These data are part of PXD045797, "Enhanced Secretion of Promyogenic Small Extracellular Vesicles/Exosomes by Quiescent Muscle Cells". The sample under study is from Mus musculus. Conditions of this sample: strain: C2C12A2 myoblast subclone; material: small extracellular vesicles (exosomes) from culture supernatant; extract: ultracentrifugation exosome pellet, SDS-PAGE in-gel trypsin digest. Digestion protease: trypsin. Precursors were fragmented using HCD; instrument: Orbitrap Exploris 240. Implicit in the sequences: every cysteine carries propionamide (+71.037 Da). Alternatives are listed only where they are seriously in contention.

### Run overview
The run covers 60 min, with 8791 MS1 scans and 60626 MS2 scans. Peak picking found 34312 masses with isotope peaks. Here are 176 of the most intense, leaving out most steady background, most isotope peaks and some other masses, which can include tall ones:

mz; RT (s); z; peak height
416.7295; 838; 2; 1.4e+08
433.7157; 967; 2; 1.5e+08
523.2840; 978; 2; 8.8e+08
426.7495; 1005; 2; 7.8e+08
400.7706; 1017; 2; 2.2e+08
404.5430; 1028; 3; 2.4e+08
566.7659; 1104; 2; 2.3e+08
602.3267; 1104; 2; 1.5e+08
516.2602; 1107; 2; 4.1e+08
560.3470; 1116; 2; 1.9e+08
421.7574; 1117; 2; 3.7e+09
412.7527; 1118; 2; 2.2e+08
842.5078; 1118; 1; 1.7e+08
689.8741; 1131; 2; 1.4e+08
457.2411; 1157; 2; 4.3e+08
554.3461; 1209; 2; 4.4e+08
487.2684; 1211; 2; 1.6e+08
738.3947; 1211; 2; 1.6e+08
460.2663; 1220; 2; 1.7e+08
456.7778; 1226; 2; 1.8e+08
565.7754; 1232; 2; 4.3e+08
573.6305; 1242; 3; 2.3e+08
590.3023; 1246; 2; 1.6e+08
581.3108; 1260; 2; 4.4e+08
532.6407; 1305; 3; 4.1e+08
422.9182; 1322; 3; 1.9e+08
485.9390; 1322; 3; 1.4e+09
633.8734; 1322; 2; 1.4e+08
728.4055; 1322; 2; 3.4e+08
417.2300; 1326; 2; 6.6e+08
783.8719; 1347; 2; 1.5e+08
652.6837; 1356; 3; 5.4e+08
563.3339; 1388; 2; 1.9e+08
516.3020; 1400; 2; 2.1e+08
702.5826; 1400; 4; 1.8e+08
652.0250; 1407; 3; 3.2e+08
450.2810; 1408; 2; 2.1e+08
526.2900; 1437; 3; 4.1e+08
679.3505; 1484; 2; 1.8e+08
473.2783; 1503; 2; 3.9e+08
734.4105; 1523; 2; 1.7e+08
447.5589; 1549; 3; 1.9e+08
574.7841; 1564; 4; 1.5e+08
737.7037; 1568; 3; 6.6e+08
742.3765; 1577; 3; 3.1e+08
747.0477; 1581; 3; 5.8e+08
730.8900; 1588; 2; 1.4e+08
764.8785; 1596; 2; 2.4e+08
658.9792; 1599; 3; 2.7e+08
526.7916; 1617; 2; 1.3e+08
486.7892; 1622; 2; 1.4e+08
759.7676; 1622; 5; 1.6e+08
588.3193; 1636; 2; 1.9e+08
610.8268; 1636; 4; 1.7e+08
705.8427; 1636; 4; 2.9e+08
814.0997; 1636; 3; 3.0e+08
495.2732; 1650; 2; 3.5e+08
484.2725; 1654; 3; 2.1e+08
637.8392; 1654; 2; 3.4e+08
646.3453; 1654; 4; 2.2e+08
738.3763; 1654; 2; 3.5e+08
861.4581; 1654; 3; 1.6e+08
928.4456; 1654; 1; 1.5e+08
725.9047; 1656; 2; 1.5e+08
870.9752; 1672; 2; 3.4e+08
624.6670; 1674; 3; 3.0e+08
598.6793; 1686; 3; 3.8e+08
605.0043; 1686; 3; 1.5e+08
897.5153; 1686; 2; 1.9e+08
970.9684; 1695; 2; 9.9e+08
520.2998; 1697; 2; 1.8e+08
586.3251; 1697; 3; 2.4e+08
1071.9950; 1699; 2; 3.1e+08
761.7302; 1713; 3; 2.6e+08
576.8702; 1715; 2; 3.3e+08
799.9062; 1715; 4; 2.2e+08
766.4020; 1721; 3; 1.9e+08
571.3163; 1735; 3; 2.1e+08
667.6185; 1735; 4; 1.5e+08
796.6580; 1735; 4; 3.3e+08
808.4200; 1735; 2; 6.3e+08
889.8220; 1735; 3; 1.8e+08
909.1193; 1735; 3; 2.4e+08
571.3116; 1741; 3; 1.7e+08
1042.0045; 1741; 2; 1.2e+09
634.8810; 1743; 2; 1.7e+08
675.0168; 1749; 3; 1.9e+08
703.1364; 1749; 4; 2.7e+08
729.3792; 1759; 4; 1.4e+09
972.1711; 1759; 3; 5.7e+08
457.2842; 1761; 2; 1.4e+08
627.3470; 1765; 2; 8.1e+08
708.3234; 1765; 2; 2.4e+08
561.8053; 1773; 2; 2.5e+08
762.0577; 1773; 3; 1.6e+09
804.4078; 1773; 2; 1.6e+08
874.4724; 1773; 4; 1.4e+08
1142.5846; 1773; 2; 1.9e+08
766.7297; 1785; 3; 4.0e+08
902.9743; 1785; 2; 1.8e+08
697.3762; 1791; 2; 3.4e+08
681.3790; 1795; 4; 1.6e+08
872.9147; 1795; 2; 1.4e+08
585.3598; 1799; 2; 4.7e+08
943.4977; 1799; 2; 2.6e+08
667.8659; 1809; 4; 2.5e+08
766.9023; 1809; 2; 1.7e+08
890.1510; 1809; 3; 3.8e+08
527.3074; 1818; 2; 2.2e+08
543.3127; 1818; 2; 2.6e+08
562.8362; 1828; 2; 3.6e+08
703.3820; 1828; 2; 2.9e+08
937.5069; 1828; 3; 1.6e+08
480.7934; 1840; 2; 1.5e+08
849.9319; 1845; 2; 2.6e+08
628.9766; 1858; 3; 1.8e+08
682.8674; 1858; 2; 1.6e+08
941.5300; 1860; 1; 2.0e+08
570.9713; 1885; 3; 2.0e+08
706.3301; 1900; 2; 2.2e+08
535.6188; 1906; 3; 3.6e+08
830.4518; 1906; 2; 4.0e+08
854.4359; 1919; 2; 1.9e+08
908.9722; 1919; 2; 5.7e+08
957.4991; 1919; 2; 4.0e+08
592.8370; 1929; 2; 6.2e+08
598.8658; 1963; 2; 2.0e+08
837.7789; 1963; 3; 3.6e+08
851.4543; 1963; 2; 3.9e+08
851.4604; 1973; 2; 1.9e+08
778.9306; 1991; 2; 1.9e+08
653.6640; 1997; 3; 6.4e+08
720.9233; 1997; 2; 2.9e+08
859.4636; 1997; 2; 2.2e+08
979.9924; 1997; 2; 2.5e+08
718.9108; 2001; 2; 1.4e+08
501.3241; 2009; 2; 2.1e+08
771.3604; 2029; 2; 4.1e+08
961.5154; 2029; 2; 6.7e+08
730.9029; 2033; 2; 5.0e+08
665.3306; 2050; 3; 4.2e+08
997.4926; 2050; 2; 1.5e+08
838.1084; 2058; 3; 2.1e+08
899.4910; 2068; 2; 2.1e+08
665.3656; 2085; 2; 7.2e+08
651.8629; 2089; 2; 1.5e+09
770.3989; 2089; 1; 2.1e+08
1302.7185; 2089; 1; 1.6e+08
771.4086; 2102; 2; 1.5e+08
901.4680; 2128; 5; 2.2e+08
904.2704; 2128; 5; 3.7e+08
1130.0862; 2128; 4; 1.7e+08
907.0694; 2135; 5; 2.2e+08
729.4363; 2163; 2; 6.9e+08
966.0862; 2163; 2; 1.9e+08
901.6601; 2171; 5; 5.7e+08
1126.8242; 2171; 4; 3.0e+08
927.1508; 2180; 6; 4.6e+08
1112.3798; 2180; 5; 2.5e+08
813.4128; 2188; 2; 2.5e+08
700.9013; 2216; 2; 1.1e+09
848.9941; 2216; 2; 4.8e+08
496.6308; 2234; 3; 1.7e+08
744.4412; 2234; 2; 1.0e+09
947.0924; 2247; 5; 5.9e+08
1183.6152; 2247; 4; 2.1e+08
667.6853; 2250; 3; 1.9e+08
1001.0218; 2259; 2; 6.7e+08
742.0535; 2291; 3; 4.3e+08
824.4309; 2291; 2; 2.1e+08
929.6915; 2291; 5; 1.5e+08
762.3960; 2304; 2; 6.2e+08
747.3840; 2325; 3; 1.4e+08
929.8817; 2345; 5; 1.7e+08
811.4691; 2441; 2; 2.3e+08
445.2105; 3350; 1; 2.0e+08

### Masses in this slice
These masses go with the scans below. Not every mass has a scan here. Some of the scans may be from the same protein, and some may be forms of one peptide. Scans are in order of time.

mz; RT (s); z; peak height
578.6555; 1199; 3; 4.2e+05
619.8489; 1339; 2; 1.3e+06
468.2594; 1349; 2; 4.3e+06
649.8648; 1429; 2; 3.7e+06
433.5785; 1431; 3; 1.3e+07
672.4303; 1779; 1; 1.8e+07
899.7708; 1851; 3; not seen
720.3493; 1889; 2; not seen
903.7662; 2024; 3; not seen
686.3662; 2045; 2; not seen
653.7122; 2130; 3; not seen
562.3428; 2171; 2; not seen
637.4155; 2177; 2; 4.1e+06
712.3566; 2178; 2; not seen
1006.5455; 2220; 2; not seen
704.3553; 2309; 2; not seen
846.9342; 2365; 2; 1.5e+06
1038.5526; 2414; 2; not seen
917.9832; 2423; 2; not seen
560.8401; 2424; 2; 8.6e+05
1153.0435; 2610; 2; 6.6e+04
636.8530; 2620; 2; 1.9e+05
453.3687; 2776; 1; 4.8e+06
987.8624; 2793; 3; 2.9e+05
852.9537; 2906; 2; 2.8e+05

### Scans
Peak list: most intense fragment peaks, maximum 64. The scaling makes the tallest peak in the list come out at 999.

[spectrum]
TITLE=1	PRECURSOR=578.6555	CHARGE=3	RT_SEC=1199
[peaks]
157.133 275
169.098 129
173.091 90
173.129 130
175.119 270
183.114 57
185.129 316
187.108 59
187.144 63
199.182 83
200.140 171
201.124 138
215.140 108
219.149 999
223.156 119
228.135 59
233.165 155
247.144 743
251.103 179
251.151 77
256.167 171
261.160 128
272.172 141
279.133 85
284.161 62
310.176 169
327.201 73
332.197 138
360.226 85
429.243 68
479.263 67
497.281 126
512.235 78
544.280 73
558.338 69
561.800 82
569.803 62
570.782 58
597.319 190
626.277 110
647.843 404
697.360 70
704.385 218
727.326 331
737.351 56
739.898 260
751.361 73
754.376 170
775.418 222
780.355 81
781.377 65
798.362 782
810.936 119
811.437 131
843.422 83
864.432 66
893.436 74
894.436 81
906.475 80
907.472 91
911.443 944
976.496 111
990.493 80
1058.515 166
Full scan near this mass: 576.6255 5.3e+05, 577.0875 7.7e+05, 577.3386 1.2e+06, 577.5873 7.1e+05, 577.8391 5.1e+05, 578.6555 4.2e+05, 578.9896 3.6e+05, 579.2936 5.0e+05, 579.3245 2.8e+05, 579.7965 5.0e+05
Fragment annotation:
- 175.119: y(1)
- 497.281: y(8)++
- 561.800: y(9)++
- 597.319: y(10)++
- 647.843: y(11)++
- 704.385: y(12)++
- 739.898: y(13)++
- 775.418: y(14)++
- 810.936: y(15)++
- 185.129: b(2)
- 256.167: b(3)
- 327.201: b(4)
- 157.133: a(2)
- 811.437: y(15)++ isotope
Candidate peptides: {"LAAALTAEPEPERPLR": "very strong, 99%"}
Protein: Adenylyltransferase and sulfurtransferase MOCS3 (Mocs3, A2BDX3)
Likely also present: VFLATNSDYK (2+), giving b(2) 247.144, y(2) 310.176, b(3) 360.226, y(4) 512.235, y(5) 626.277, y(6) 727.326, y(7) 798.362, y(8) 911.443, y(9) 1058.515

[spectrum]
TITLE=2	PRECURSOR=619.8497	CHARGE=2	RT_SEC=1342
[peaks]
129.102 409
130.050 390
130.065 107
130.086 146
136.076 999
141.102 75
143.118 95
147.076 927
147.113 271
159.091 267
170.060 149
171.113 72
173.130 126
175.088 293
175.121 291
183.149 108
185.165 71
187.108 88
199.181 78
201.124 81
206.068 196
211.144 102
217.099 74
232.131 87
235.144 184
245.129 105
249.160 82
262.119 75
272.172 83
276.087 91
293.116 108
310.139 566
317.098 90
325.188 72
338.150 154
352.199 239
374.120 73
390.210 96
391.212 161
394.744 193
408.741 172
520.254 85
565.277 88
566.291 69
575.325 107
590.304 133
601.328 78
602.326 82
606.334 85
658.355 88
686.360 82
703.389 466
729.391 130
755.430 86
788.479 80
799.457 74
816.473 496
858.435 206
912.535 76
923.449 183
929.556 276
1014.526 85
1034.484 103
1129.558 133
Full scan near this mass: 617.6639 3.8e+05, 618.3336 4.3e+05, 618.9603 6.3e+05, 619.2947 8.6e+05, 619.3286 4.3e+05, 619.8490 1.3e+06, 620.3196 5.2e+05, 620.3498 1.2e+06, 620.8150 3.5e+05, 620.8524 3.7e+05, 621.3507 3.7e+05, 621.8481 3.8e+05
Fragment annotation:
- 147.076: y(1)
- 310.139: y(2)
- 211.144: b(2)
- 575.325: b(5)
- 703.389: b(6)
- 352.199: b(6)++
- 816.473: b(7)
- 408.741: b(7)++
- 929.556: b(8)
- 130.050: y(1)-NH3
- 293.116: y(2)-NH3
- 686.360: b(6)-NH3
- 912.535: b(8)-NH3
- 183.149: a(2)
- 788.479: a(7)
- 325.188: int(PIN)
- 590.304: int(PINHQ)
- 136.076: Y immonium
Candidate peptides: {"LPINHQIIYQ": "very strong, 98%"}
Protein: 26S proteasome non-ATPase regulatory subunit 7 (Psmd7, P26516)

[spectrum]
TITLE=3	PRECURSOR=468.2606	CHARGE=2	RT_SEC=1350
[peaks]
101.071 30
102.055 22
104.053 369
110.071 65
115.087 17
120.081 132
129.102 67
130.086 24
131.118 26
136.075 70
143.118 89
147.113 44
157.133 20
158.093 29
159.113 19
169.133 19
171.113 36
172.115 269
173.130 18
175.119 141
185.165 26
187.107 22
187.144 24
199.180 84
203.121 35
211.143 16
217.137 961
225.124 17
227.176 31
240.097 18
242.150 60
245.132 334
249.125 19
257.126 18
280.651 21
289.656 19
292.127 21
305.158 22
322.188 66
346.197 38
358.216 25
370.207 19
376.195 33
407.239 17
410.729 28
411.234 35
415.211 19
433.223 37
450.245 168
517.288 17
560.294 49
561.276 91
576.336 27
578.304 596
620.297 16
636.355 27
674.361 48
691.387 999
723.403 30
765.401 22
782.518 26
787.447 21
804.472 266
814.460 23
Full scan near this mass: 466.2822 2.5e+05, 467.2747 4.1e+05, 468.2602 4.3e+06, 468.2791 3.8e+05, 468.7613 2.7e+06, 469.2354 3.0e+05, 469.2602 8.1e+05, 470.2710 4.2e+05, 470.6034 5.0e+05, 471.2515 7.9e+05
Fragment annotation:
- 175.119: y(1)
- 322.188: y(2)
- 450.245: y(3)
- 578.304: y(4)
- 289.656: y(4)++
- 691.387: y(5)
- 346.197: y(5)++
- 804.472: y(6)
- 245.132: b(2)
- 358.216: b(3)
- 158.093: y(1)-NH3
- 305.158: y(2)-NH3
- 433.223: y(3)-NH3
- 560.294: y(4)-H2O
- 561.276: y(4)-NH3
- 674.361: y(5)-NH3
- 787.447: y(6)-NH3
- 217.137: a(2)
- 199.180: int(LI-CO)
- 227.176: int(LI)
- 242.150: int(IQ)
- 257.126: int(QQ)
- 370.207: int(IQQ)
- 101.071: Q immonium
- 104.053: M immonium
- 120.081: F immonium
Candidate peptides: {"MLIQQFR": "very strong, 99%"}
Protein: E3 ubiquitin-protein transferase MAEA (Maea, Q4VC33)

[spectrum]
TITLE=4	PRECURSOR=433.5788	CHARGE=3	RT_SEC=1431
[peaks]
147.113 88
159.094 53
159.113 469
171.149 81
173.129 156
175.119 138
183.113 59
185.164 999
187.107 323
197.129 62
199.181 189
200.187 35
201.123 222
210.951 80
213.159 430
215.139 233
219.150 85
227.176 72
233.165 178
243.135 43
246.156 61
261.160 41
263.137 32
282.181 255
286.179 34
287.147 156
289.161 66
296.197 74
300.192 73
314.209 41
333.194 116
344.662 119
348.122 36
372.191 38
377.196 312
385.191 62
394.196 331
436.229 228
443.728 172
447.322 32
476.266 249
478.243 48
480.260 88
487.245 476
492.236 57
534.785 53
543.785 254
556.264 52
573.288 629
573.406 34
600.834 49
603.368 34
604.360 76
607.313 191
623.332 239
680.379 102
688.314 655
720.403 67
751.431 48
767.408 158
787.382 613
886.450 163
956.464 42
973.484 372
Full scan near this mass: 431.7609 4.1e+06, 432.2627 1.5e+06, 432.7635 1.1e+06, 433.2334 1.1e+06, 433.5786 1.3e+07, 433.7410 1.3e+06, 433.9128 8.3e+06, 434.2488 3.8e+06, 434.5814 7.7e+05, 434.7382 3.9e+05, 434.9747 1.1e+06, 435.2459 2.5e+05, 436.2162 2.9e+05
Fragment annotation:
- 175.119: y(1)
- 289.161: y(2)
- 436.229: y(3)
- 573.288: y(4)
- 287.147: y(4)++
- 688.314: y(5)
- 344.662: y(5)++
- 787.382: y(6)
- 394.196: y(6)++
- 886.450: y(7)
- 443.728: y(7)++
- 973.484: y(8)
- 487.245: y(8)++
- 543.785: y(9)++
- 213.159: b(2)
- 556.264: y(4)-NH3
- 385.191: y(6)-H2O++
- 956.464: y(8)-NH3
- 478.243: y(8)-H2O++
- 534.785: y(9)-H2O++
- 185.164: a(2)
- 159.113: int(SV-CO)
- 173.129: int(LS-CO)
- 183.113: int(LS-H2O)
- 187.107: int(SV)
- 199.181: int(LL-CO)
- 201.123: int(LS)
- 227.176: int(LL)
- 282.181: int(LSV-H2O)
- 296.197: int(LLS-H2O)
- 300.192: int(LSV)
- 314.209: int(LLS)
Candidate peptides: {"VLLSVVDHFNR": "very strong, 99%"}
Protein: 26S proteasome non-ATPase regulatory subunit 7 (Psmd7, P26516)

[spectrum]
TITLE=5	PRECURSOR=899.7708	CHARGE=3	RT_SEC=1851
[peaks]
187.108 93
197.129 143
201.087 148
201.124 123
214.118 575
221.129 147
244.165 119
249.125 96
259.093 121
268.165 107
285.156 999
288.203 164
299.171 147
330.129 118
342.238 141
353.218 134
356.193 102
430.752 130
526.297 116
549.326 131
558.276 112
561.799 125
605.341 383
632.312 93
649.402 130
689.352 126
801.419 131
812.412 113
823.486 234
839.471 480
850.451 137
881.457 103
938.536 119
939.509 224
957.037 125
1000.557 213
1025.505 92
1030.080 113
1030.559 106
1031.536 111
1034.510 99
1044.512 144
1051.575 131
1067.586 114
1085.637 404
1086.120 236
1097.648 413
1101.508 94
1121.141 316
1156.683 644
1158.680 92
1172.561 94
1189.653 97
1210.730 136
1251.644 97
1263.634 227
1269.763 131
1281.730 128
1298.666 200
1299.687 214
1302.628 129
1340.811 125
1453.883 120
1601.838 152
Fragment annotation:
- 288.203: y(2)
- 839.471: y(7)
- 938.536: y(8)
- 1067.586: y(9)
- 249.125: b(2)
- 1044.512: b(9)
- 1101.508: b(10)
- 1172.561: b(11)
- 221.129: a(2)
Candidate peptides: {"TFEHVTSEIGAEEAEEVGVEH[+15.9949]LLR": "very weak, 35%"}
Protein: 26S proteasome non-ATPase regulatory subunit 7 (Psmd7, P26516), if the peptide is right

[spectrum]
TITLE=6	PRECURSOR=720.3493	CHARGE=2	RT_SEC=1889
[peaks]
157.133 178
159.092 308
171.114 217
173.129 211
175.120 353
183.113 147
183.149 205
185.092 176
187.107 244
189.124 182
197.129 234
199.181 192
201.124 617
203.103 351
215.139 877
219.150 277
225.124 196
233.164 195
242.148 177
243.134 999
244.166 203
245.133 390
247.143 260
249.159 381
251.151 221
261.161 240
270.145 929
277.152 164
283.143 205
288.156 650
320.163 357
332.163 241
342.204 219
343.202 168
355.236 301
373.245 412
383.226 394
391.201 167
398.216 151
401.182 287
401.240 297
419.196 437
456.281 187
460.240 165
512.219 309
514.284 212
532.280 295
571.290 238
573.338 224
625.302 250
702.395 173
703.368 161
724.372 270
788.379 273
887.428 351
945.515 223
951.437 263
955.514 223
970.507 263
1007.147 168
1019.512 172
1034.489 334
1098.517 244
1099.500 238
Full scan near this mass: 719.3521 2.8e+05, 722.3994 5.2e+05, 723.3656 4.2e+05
Fragment annotation:
- 512.219: y(4)
- 625.302: y(5)
- 788.379: y(6)
- 951.437: y(7)
- 1098.517: y(8)
- 243.134: b(2)
- 342.204: b(3)
- 201.124: y(2)-NH3
- 724.372: y(6)-CH4SO
- 225.124: b(2)-H2O
- 215.139: a(2)
Candidate peptides: {"ELVFYYLM[+15.9949]M[+15.9949]AK": "very strong, 99%"}

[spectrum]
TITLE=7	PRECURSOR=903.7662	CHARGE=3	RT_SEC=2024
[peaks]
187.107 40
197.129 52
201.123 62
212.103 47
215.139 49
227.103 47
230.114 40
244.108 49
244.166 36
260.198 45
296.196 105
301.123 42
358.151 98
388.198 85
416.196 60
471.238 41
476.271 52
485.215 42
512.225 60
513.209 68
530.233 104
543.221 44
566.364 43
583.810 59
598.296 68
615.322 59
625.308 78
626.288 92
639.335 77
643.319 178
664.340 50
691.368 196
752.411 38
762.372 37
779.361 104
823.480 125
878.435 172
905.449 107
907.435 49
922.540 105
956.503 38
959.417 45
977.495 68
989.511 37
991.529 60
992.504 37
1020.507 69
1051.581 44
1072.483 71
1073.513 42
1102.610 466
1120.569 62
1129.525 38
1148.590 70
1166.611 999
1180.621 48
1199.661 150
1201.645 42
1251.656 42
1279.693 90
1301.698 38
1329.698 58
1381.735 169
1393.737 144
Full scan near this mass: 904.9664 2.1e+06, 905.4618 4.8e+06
Fragment annotation:
- 823.480: y(7)
- 922.540: y(8)
- 1051.581: y(9)
- 1180.621: y(10)
- 1251.656: y(11)
- 543.221: b(4)
- 959.417: b(8)
- 1072.483: b(9)
- 1129.525: b(10)
Candidate peptides: {"[+27.9949]-TFEHVTSEIGAEEAEEVGVEHLLR": "very weak, 35%"}
Protein: 26S proteasome non-ATPase regulatory subunit 7 (Psmd7, P26516), if the peptide is right

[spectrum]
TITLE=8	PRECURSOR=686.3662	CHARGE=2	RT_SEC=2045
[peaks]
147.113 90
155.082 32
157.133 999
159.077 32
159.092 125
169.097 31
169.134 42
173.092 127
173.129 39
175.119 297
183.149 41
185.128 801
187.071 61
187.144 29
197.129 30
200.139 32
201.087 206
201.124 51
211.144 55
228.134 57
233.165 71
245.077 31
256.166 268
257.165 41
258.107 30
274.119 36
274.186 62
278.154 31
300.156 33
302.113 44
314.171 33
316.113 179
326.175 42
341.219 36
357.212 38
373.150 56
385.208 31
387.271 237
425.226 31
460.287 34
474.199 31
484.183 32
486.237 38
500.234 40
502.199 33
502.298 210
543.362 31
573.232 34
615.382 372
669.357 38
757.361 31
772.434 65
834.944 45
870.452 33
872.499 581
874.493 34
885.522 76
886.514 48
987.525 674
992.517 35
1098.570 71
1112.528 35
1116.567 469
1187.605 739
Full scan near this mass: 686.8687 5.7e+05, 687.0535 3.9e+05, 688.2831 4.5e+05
Fragment annotation:
- 175.119: y(1)
- 274.186: y(2)
- 387.271: y(3)
- 502.298: y(4)
- 615.382: y(5)
- 872.499: y(7)
- 987.525: y(8)
- 1116.567: y(9)
- 1187.605: y(10)
- 185.128: b(2)
- 256.166: b(3)
- 385.208: b(4)
- 500.234: b(5)
- 157.133: a(2)
- 357.212: a(4)
- 173.092: int(AE-CO)
- 201.087: int(AE)
- 245.077: int(ED)
- 274.119: int(DW-CO)
- 300.156: int(ALD)
- 302.113: int(DW)
- 314.171: int(LAE)
- 316.113: int(AED)
- 373.150: int(DWA)
- 486.237: int(DWAL)
- 159.092: W immonium
Candidate peptides: {"ALAEDWALDLVR": "very strong, 99%"}
Protein: Adenylyltransferase and sulfurtransferase MOCS3 (Mocs3, A2BDX3)

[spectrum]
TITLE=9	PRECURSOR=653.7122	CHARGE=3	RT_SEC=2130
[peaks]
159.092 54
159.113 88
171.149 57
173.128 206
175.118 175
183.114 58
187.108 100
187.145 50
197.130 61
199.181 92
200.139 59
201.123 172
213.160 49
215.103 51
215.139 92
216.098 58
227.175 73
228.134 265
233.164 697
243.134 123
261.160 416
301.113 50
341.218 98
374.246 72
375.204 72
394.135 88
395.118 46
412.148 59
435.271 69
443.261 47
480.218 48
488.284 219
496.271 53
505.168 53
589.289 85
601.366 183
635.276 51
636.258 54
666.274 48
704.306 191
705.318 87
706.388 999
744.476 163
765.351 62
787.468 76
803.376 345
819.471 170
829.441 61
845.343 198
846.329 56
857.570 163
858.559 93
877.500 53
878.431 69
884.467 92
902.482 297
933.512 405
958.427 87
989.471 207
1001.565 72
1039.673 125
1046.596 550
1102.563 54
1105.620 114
Fragment annotation:
- 175.118: y(1)
- 589.289: y(4)
- 704.306: y(5)
- 803.376: y(6)
- 989.471: y(8)
- 1102.563: y(9)
- 435.271: b(4)
- 744.476: b(7)
- 857.570: b(8)
- 1039.673: b(10)-H2O
- 171.149: a(2)
Candidate peptides: {"VVVHPLVLLSVVDH[+15.9949]FNR": "moderate, 70%"}
Protein: 26S proteasome non-ATPase regulatory subunit 7 (Psmd7, P26516), if the peptide is right

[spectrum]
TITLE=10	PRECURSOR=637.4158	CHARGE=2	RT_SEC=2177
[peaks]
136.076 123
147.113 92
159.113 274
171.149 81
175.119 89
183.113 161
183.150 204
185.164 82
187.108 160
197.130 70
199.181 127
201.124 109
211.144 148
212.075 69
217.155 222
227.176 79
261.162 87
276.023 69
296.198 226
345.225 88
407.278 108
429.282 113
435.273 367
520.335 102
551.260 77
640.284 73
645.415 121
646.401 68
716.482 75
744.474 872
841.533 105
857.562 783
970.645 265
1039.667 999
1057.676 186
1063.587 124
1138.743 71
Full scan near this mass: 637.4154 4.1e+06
Fragment annotation:
- 217.155: y(2)
- 435.273: b(4)
- 645.415: b(6)
- 744.474: b(7)
- 857.562: b(8)
- 429.282: b(8)++
- 970.645: b(9)
- 1057.676: b(10)
- 1039.667: b(10)-H2O
- 520.335: b(10)-H2O++
- 1138.743: b(11)-H2O
- 171.149: a(2)
- 407.278: a(4)
- 716.482: a(7)
- 159.113: int(SV-CO)
- 183.113: int(LS-H2O)
- 183.150: int(PL-CO)
- 187.108: int(SV)
- 199.181: int(LL-CO)
- 201.124: int(LS)
- 211.144: int(PL)
- 227.176: int(LL)
Candidate peptides: {"VVVHPLVLLSVV": "very strong, 99%"}
Protein: 26S proteasome non-ATPase regulatory subunit 7 (Psmd7, P26516)

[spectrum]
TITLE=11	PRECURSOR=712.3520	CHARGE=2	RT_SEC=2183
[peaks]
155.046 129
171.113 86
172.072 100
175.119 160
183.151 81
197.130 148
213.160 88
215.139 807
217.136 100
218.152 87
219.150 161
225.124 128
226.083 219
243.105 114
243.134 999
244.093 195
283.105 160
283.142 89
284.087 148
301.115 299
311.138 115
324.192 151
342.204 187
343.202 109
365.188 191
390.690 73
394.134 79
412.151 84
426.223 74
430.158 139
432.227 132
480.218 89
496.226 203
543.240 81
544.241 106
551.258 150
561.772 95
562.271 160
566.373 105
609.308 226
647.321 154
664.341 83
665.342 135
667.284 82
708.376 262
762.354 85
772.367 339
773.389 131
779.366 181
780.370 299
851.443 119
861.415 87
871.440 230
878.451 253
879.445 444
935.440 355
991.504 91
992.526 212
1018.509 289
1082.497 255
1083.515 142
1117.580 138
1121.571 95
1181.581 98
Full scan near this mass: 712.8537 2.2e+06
Compared with scan 6, the neutral mass is about 15.99 Da lighter. The peaks in common include scan 6's b(2) and b(3). Shifted by that mass: scan 6's y(4) to 496.226, y(5) to 609.308, y(6) to 772.367, y(7) to 935.440.
Fragment annotation:
- 218.152: y(2)
- 365.188: y(3)
- 496.226: y(4)
- 609.308: y(5)
- 772.367: y(6)
- 935.440: y(7)
- 1082.497: y(8)
- 1181.581: y(9)
- 243.134: b(2)
- 342.204: b(3)
- 432.227: y(4)-CH4SO
- 708.376: y(6)-CH4SO
- 871.440: y(7)-CH4SO
- 1018.509: y(8)-CH4SO
- 1117.580: y(9)-CH4SO
- 225.124: b(2)-H2O
- 324.192: b(3)-H2O
- 215.139: a(2)
Candidate peptides: {"ELVFYYLMM[+15.9949]AK": "strong, 95%"}

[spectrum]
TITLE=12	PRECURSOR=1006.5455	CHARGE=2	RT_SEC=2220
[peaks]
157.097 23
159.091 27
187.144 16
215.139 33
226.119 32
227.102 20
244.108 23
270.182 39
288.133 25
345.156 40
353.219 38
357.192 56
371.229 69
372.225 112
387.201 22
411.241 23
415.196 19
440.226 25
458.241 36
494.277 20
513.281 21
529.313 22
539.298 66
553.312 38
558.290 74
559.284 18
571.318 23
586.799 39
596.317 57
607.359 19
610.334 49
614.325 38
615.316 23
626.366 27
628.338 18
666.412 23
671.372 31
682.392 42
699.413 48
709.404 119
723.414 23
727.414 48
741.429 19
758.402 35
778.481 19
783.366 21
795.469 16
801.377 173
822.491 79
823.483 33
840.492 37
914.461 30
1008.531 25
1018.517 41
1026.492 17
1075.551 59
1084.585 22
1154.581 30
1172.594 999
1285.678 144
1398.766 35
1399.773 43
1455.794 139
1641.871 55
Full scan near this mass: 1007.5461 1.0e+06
Fragment annotation:
- 372.225: y(3)
- 558.290: y(5)
- 671.372: y(6)
- 758.402: y(7)
- 1018.517: y(9)
- 1075.551: y(10)
- 1172.594: y(11)
- 586.799: y(11)++
- 1285.678: y(12)
- 1398.766: y(13)
- 1455.794: y(14)
- 1641.871: y(15)
- 157.097: b(2)
- 270.182: b(3)
- 371.229: b(4)
- 614.325: b(6)
- 727.414: b(7)
- 840.492: b(8)
- 1154.581: y(11)-H2O
- 353.219: b(4)-H2O
- 539.298: b(5)-H2O
- 596.317: b(6)-H2O
- 709.404: b(7)-H2O
- 822.491: b(8)-H2O
- 187.144: int(LT-CO)
- 215.139: int(LT)
- 226.119: int(PQ)
- 227.102: int(EP)
- 244.108: int(WG)
- 288.133: int(TW)
- 345.156: int(TWG)
- 357.192: int(WGL)
- 415.196: int(PGPY)
- 458.241: int(LTWG)
- 615.316: int(PGPYSL)
- 159.091: W immonium
- 1399.773: y(13) isotope
Candidate peptides: {"GVLTWGLLPGPYSLGEPQK": "very strong, 99%"}
Protein: Protein misato homolog 1 (Msto1, Q2YDW2)

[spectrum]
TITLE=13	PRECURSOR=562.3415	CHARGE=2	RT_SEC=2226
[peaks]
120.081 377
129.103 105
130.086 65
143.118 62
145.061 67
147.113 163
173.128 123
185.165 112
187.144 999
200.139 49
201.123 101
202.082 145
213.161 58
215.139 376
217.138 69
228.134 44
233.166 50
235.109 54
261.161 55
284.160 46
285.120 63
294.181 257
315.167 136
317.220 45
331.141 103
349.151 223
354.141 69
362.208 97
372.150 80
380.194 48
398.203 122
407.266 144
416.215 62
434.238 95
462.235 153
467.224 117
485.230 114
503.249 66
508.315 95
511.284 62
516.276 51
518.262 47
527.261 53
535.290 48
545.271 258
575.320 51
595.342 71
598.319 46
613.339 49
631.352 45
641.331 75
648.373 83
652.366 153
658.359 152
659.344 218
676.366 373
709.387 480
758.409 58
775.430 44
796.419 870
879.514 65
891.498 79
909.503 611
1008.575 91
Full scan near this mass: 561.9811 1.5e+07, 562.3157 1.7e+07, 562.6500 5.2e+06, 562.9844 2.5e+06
Fragment annotation: no ion series assigned
Candidate peptides: unknown

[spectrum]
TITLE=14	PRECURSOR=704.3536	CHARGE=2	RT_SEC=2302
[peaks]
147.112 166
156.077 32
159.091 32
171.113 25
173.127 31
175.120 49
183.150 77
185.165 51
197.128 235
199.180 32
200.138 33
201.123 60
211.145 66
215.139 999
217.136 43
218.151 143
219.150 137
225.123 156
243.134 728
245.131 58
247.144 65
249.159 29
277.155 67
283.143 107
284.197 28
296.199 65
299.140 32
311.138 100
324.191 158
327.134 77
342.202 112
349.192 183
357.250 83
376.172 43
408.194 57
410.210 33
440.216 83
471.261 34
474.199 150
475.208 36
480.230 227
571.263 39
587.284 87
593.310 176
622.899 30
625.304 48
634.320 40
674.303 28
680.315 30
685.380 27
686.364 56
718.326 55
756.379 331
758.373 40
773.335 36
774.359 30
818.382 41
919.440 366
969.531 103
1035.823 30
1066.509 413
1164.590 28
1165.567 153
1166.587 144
Against scan 11, the neutral mass is about 16.00 Da lighter. The peaks in common include scan 11's b(2), b(3) and y(2). Shifted by that mass: that scan's y(3) to 349.192, y(4) to 480.230, y(5) to 593.310, y(6) to 756.379, y(7) to 919.440.
Fragment annotation:
- 147.112: y(1)
- 218.151: y(2)
- 349.192: y(3)
- 480.230: y(4)
- 593.310: y(5)
- 756.379: y(6)
- 919.440: y(7)
- 1066.509: y(8)
- 1165.567: y(9)
- 243.134: b(2)
- 342.202: b(3)
- 200.138: y(2)-H2O
- 201.123: y(2)-NH3
- 225.123: b(2)-H2O
- 324.191: b(3)-H2O
- 471.261: b(4)-H2O
- 634.320: b(5)-H2O
- 215.139: a(2)
- 217.136: int(LM-CO)
- 219.150: int(VF-CO)
- 245.131: int(LM)
- 247.144: int(VF)
- 249.159: int(YL-CO)
- 277.155: int(YL)
- 283.143: int(FY-CO)
- 299.140: int(YY-CO)
- 311.138: int(FY)
- 327.134: int(YY)
- 376.172: int(LMM)
- 408.194: int(YLM)
- 410.210: int(VFY)
- 440.216: int(YYL)
- 474.199: int(FYY)
- 587.284: int(FYYL)
Candidate peptides: {"ELVFYYLMMAK": "very strong, 99%"}

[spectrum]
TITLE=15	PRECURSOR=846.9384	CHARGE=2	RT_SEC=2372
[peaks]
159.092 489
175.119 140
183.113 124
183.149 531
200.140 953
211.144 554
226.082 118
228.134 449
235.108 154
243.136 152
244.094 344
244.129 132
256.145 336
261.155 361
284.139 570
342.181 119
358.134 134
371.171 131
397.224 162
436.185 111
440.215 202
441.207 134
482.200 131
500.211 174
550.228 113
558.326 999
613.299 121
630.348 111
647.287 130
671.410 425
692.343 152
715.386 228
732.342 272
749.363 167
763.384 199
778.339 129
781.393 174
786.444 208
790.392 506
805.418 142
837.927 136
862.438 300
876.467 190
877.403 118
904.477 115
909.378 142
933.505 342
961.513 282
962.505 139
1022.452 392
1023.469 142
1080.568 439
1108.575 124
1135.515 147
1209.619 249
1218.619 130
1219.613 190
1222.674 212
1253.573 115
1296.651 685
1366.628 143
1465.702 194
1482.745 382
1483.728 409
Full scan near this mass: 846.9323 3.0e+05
Fragment annotation:
- 261.155: y(2)
- 558.326: y(5)
- 671.410: y(6)
- 786.444: y(7)
- 933.505: y(8)
- 1080.568: y(9)
- 1209.619: y(10)
- 1296.651: y(11)
- 1482.745: y(12)
- 790.392: y(13)++
- 211.144: b(2)
- 397.224: b(3)
- 613.299: b(5)
- 1022.452: b(8)
- 244.129: y(2)-NH3
- 1465.702: y(12)-NH3
- 781.393: y(13)-H2O++
- 183.149: a(2)
- 837.927: prec-H2O++
- 200.140: int(LN-CO)
- 228.134: int(LN)
- 256.145: int(PW-CO)
- 284.139: int(PW)
- 371.171: int(PWS)
- 500.211: int(PWSE)
- 550.228: int(WSEF)
- 647.287: int(PWSEF)
- 159.092: W immonium
Candidate peptides: {"IPWSEFFDLPSLNK": "very strong, 99%"}
Protein: GDP-fucose protein O-fucosyltransferase 2 (Pofut2, Q8VHI3)

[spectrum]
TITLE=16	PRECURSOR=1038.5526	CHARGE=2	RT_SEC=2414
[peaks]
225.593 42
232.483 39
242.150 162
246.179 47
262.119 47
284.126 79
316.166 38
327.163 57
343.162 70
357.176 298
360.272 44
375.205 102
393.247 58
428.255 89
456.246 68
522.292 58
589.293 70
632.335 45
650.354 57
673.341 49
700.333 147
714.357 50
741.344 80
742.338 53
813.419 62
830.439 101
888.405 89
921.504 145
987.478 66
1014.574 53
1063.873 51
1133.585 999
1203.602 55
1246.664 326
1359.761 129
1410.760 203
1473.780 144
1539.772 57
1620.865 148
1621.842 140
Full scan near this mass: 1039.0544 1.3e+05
Fragment annotation:
- 246.179: y(2)
- 393.247: y(3)
- 522.292: y(4)
- 650.354: y(5)
- 921.504: y(8)
- 1133.585: y(10)
- 1246.664: y(11)
- 1359.761: y(12)
- 1473.780: y(13)
- 1620.865: y(14)
- 242.150: b(2)
- 357.176: b(3)
- 456.246: b(4)
- 830.439: b(7)
- 632.335: y(5)-H2O
- 700.333: b(6)-NH3
- 813.419: b(7)-NH3
- 262.119: int(FN)
- 284.126: int(PDA)
- 343.162: int(QDV)
- 375.205: int(FNL)
Candidate peptides: {"LQDVFNLLPDASLQEFVK": "very strong, 99%"}
Protein: 26S proteasome non-ATPase regulatory subunit 7 (Psmd7, P26516)

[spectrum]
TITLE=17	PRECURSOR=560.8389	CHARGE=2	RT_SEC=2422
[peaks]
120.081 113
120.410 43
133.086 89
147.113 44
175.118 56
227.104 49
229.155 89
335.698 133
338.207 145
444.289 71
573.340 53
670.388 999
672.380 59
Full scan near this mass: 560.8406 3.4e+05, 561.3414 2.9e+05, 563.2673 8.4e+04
Fragment annotation:
- 175.118: y(1)
- 444.289: y(4)
- 573.340: y(5)
- 670.388: y(6)
- 335.698: y(6)++
- 338.207: b(3)
- 227.104: int(PE)
Candidate peptides: {"[-17.0265]-QLLLPELGVR": "very strong, 99%"}
Protein: Adenylyltransferase and sulfurtransferase MOCS3 (Mocs3, A2BDX3)

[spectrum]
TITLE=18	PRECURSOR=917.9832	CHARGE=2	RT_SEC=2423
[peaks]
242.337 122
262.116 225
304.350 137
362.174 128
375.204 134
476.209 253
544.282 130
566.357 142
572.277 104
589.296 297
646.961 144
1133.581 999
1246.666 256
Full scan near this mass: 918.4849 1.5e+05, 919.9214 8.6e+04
Relative to scan 16, the neutral mass is about 241.14 Da lighter. Shared peaks include that scan's y(10) and y(11). Moved by the same mass: scan 16's b(7) to 589.296 (b(5) here).
Fragment annotation:
- 1133.581: y(10)
- 1246.666: y(11)
- 362.174: b(3)
- 476.209: b(4)
- 589.296: b(5)
- 262.116: int(FN)
- 375.204: int(FNL)
Candidate peptides: {"DVFNLLPDASLQEFVK": "strong, 90%"}
Protein: 26S proteasome non-ATPase regulatory subunit 7 (Psmd7, P26516)

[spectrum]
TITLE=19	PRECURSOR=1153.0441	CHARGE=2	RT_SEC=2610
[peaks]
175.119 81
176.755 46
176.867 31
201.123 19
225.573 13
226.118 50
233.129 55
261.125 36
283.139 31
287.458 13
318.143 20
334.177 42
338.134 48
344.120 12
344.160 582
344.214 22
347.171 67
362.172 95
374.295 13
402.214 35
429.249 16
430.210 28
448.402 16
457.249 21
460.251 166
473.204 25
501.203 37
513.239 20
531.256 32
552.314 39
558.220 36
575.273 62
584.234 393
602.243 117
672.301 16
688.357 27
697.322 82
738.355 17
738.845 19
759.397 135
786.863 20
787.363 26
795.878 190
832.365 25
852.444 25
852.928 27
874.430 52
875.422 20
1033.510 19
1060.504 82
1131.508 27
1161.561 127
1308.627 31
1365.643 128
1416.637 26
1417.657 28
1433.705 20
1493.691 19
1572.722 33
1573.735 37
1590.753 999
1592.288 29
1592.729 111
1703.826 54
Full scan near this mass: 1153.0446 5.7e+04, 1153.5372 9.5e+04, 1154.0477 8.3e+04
Fragment annotation:
- 175.119: y(1)
- 347.171: y(3)
- 460.251: y(4)
- 575.273: y(5)
- 688.357: y(6)
- 759.397: y(7)
- 874.430: y(8)
- 1060.504: y(9)
- 1161.561: y(10)
- 1308.627: y(11)
- 1365.643: y(12)
- 1493.691: y(13)
- 1590.753: y(14)
- 795.878: y(14)++
- 1703.826: y(15)
- 338.134: b(3)
- 501.203: b(4)
- 602.243: b(5)
- 738.355: y(13)-H2O++
- 738.845: y(13)-NH3++
- 1572.722: y(14)-H2O
- 1573.735: y(14)-NH3
- 786.863: y(14)-H2O++
- 787.363: y(14)-NH3++
- 584.234: b(5)-H2O
- 697.322: b(6)-H2O
- 473.204: a(4)
- 226.118: int(PQ)
- 233.129: int(PY-CO)
- 261.125: int(PY)
- 283.139: int(PQG)
- 344.160: int(PYT-H2O)
- 362.172: int(PYT)
- 430.210: int(PQGF)
- 531.256: int(PQGFT)
Candidate peptides: {"[-17.0265]-QEPYTLPQGFTWDALDLGDR": "very strong, 99%"}
Protein: Glycylpeptide N-tetradecanoyltransferase 1 (Nmt1, O70310)

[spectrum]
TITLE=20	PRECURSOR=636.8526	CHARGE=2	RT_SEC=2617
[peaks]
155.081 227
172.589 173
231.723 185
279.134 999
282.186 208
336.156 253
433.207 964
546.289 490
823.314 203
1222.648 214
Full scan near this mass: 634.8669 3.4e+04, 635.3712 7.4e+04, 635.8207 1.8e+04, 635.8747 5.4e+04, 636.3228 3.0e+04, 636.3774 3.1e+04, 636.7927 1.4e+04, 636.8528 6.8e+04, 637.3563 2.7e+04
Relative to scan 12, this peptide measures about 739.39 Da lighter. Moved by the same mass: scan 12's y(9) to 279.134 (y(2) here), y(10) to 336.156 (y(3) here), y(11) to 433.207 (y(4) here), y(12) to 546.289 (y(5) here).
Fragment annotation:
- 279.134: y(2)
- 336.156: y(3)
- 433.207: y(4)
- 546.289: y(5)
- 155.081: int(PG)
Candidate peptides: {"GVLTWGLLPGPY": "strong, 90%"}
Protein: Protein misato homolog 1 (Msto1, Q2YDW2)

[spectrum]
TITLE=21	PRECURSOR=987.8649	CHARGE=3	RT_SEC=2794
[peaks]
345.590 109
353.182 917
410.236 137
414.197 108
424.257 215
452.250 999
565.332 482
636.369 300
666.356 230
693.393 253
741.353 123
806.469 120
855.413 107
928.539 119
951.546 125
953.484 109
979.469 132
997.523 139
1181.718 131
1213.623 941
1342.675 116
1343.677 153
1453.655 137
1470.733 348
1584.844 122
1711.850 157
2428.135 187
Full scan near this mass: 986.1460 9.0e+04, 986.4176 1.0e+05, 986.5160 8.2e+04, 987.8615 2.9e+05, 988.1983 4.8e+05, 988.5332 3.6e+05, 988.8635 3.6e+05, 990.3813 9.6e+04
Fragment annotation:
- 666.356: y(6)
- 1213.623: y(11)
- 1342.675: y(12)
- 1470.733: y(13)
- 1711.850: y(15)
- 353.182: b(3)
- 452.250: b(4)
- 565.332: b(5)
- 636.369: b(6)
- 693.393: b(7)
- 806.469: b(8)
- 951.546: b(9)-H2O
- 424.257: a(4)
- 1343.677: y(12) isotope
Candidate peptides: {"[-17.0265]-QLQVLAGIYPIAQIQEPYTSVGYLASR": "strong, 90%"}
Protein: Guanine nucleotide-binding protein-like 1 (Gnl1, P36916)

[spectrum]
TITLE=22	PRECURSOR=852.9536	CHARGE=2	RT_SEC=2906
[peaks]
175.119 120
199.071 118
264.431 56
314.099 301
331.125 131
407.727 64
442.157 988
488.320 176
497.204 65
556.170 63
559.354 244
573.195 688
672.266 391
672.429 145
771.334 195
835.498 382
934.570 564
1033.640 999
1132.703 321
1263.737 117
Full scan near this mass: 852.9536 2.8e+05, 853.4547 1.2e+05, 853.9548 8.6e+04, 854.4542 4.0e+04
Fragment annotation:
- 175.119: y(1)
- 488.320: y(4)
- 559.354: y(5)
- 672.429: y(6)
- 835.498: y(7)
- 934.570: y(8)
- 1033.640: y(9)
- 1132.703: y(10)
- 1263.737: y(11)
- 199.071: b(2)
- 314.099: b(3)
- 442.157: b(4)
- 573.195: b(5)
- 672.266: b(6)
- 771.334: b(7)
- 556.170: b(5)-NH3
Candidate peptides: {"TN[-17.0265]DQMVVVYLASLIR": "weak, 60%", "TNDQ[-17.0265]MVVVYLASLIR": "very weak, 10%"}
Protein: 26S proteasome non-ATPase regulatory subunit 7 (Psmd7, P26516), if the peptide is right

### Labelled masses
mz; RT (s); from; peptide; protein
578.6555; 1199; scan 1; LAAALTAEPEPERPLR; Mocs3
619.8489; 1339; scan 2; LPINHQIIYQ; Psmd7
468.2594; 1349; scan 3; MLIQQFR; Maea
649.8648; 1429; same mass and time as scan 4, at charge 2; VLLSVVDHFNR; Psmd7
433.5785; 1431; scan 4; VLLSVVDHFNR; Psmd7
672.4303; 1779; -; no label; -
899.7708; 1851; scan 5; TFEHVTSEIGAEEAEEVGVEH[+15.9949]LLR (only a guess); Psmd7, if the peptide is right
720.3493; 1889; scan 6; ELVFYYLM[+15.9949]M[+15.9949]AK; -
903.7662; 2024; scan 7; [+27.9949]-TFEHVTSEIGAEEAEEVGVEHLLR (only a guess); Psmd7, if the peptide is right
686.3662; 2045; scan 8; ALAEDWALDLVR; Mocs3
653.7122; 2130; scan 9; VVVHPLVLLSVVDH[+15.9949]FNR (uncertain); Psmd7, if the peptide is right
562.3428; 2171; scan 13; no label; -
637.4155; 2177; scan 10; VVVHPLVLLSVV; Psmd7
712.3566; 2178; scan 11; ELVFYYLMM[+15.9949]AK; -
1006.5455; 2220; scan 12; GVLTWGLLPGPYSLGEPQK; Msto1
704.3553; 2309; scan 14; ELVFYYLMMAK; -
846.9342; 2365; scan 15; IPWSEFFDLPSLNK; Pofut2
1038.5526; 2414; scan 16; LQDVFNLLPDASLQEFVK; Psmd7
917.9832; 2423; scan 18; DVFNLLPDASLQEFVK; Psmd7
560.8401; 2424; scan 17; [-17.0265]-QLLLPELGVR; Mocs3
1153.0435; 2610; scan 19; [-17.0265]-QEPYTLPQGFTWDALDLGDR; Nmt1
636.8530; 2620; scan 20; GVLTWGLLPGPY; Msto1
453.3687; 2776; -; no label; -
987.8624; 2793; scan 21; [-17.0265]-QLQVLAGIYPIAQIQEPYTSVGYLASR; Gnl1
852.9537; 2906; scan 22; TN[-17.0265]DQMVVVYLASLIR (uncertain); Psmd7, if the peptide is right

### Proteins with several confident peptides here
- Scans 1, 8 and 17: 3 peptides of Adenylyltransferase and sulfurtransferase MOCS3 (Mocs3, A2BDX3). These scans cover residues 28-43, 66-75 and 160-171 of its 460 residues.
- Scans 2, 4, 10, 16 and 18: 5 peptides of 26S proteasome non-ATPase regulatory subunit 7 (Psmd7, P26516). These scans cover residues 9-25 and 220-247 of its 321 residues. Scans 5, 7, 9 and 22 may belong here too.
- Scans 12 and 20: 2 peptides of Protein misato homolog 1 (Msto1, Q2YDW2). These scans cover residues 243-261 of its 556 residues.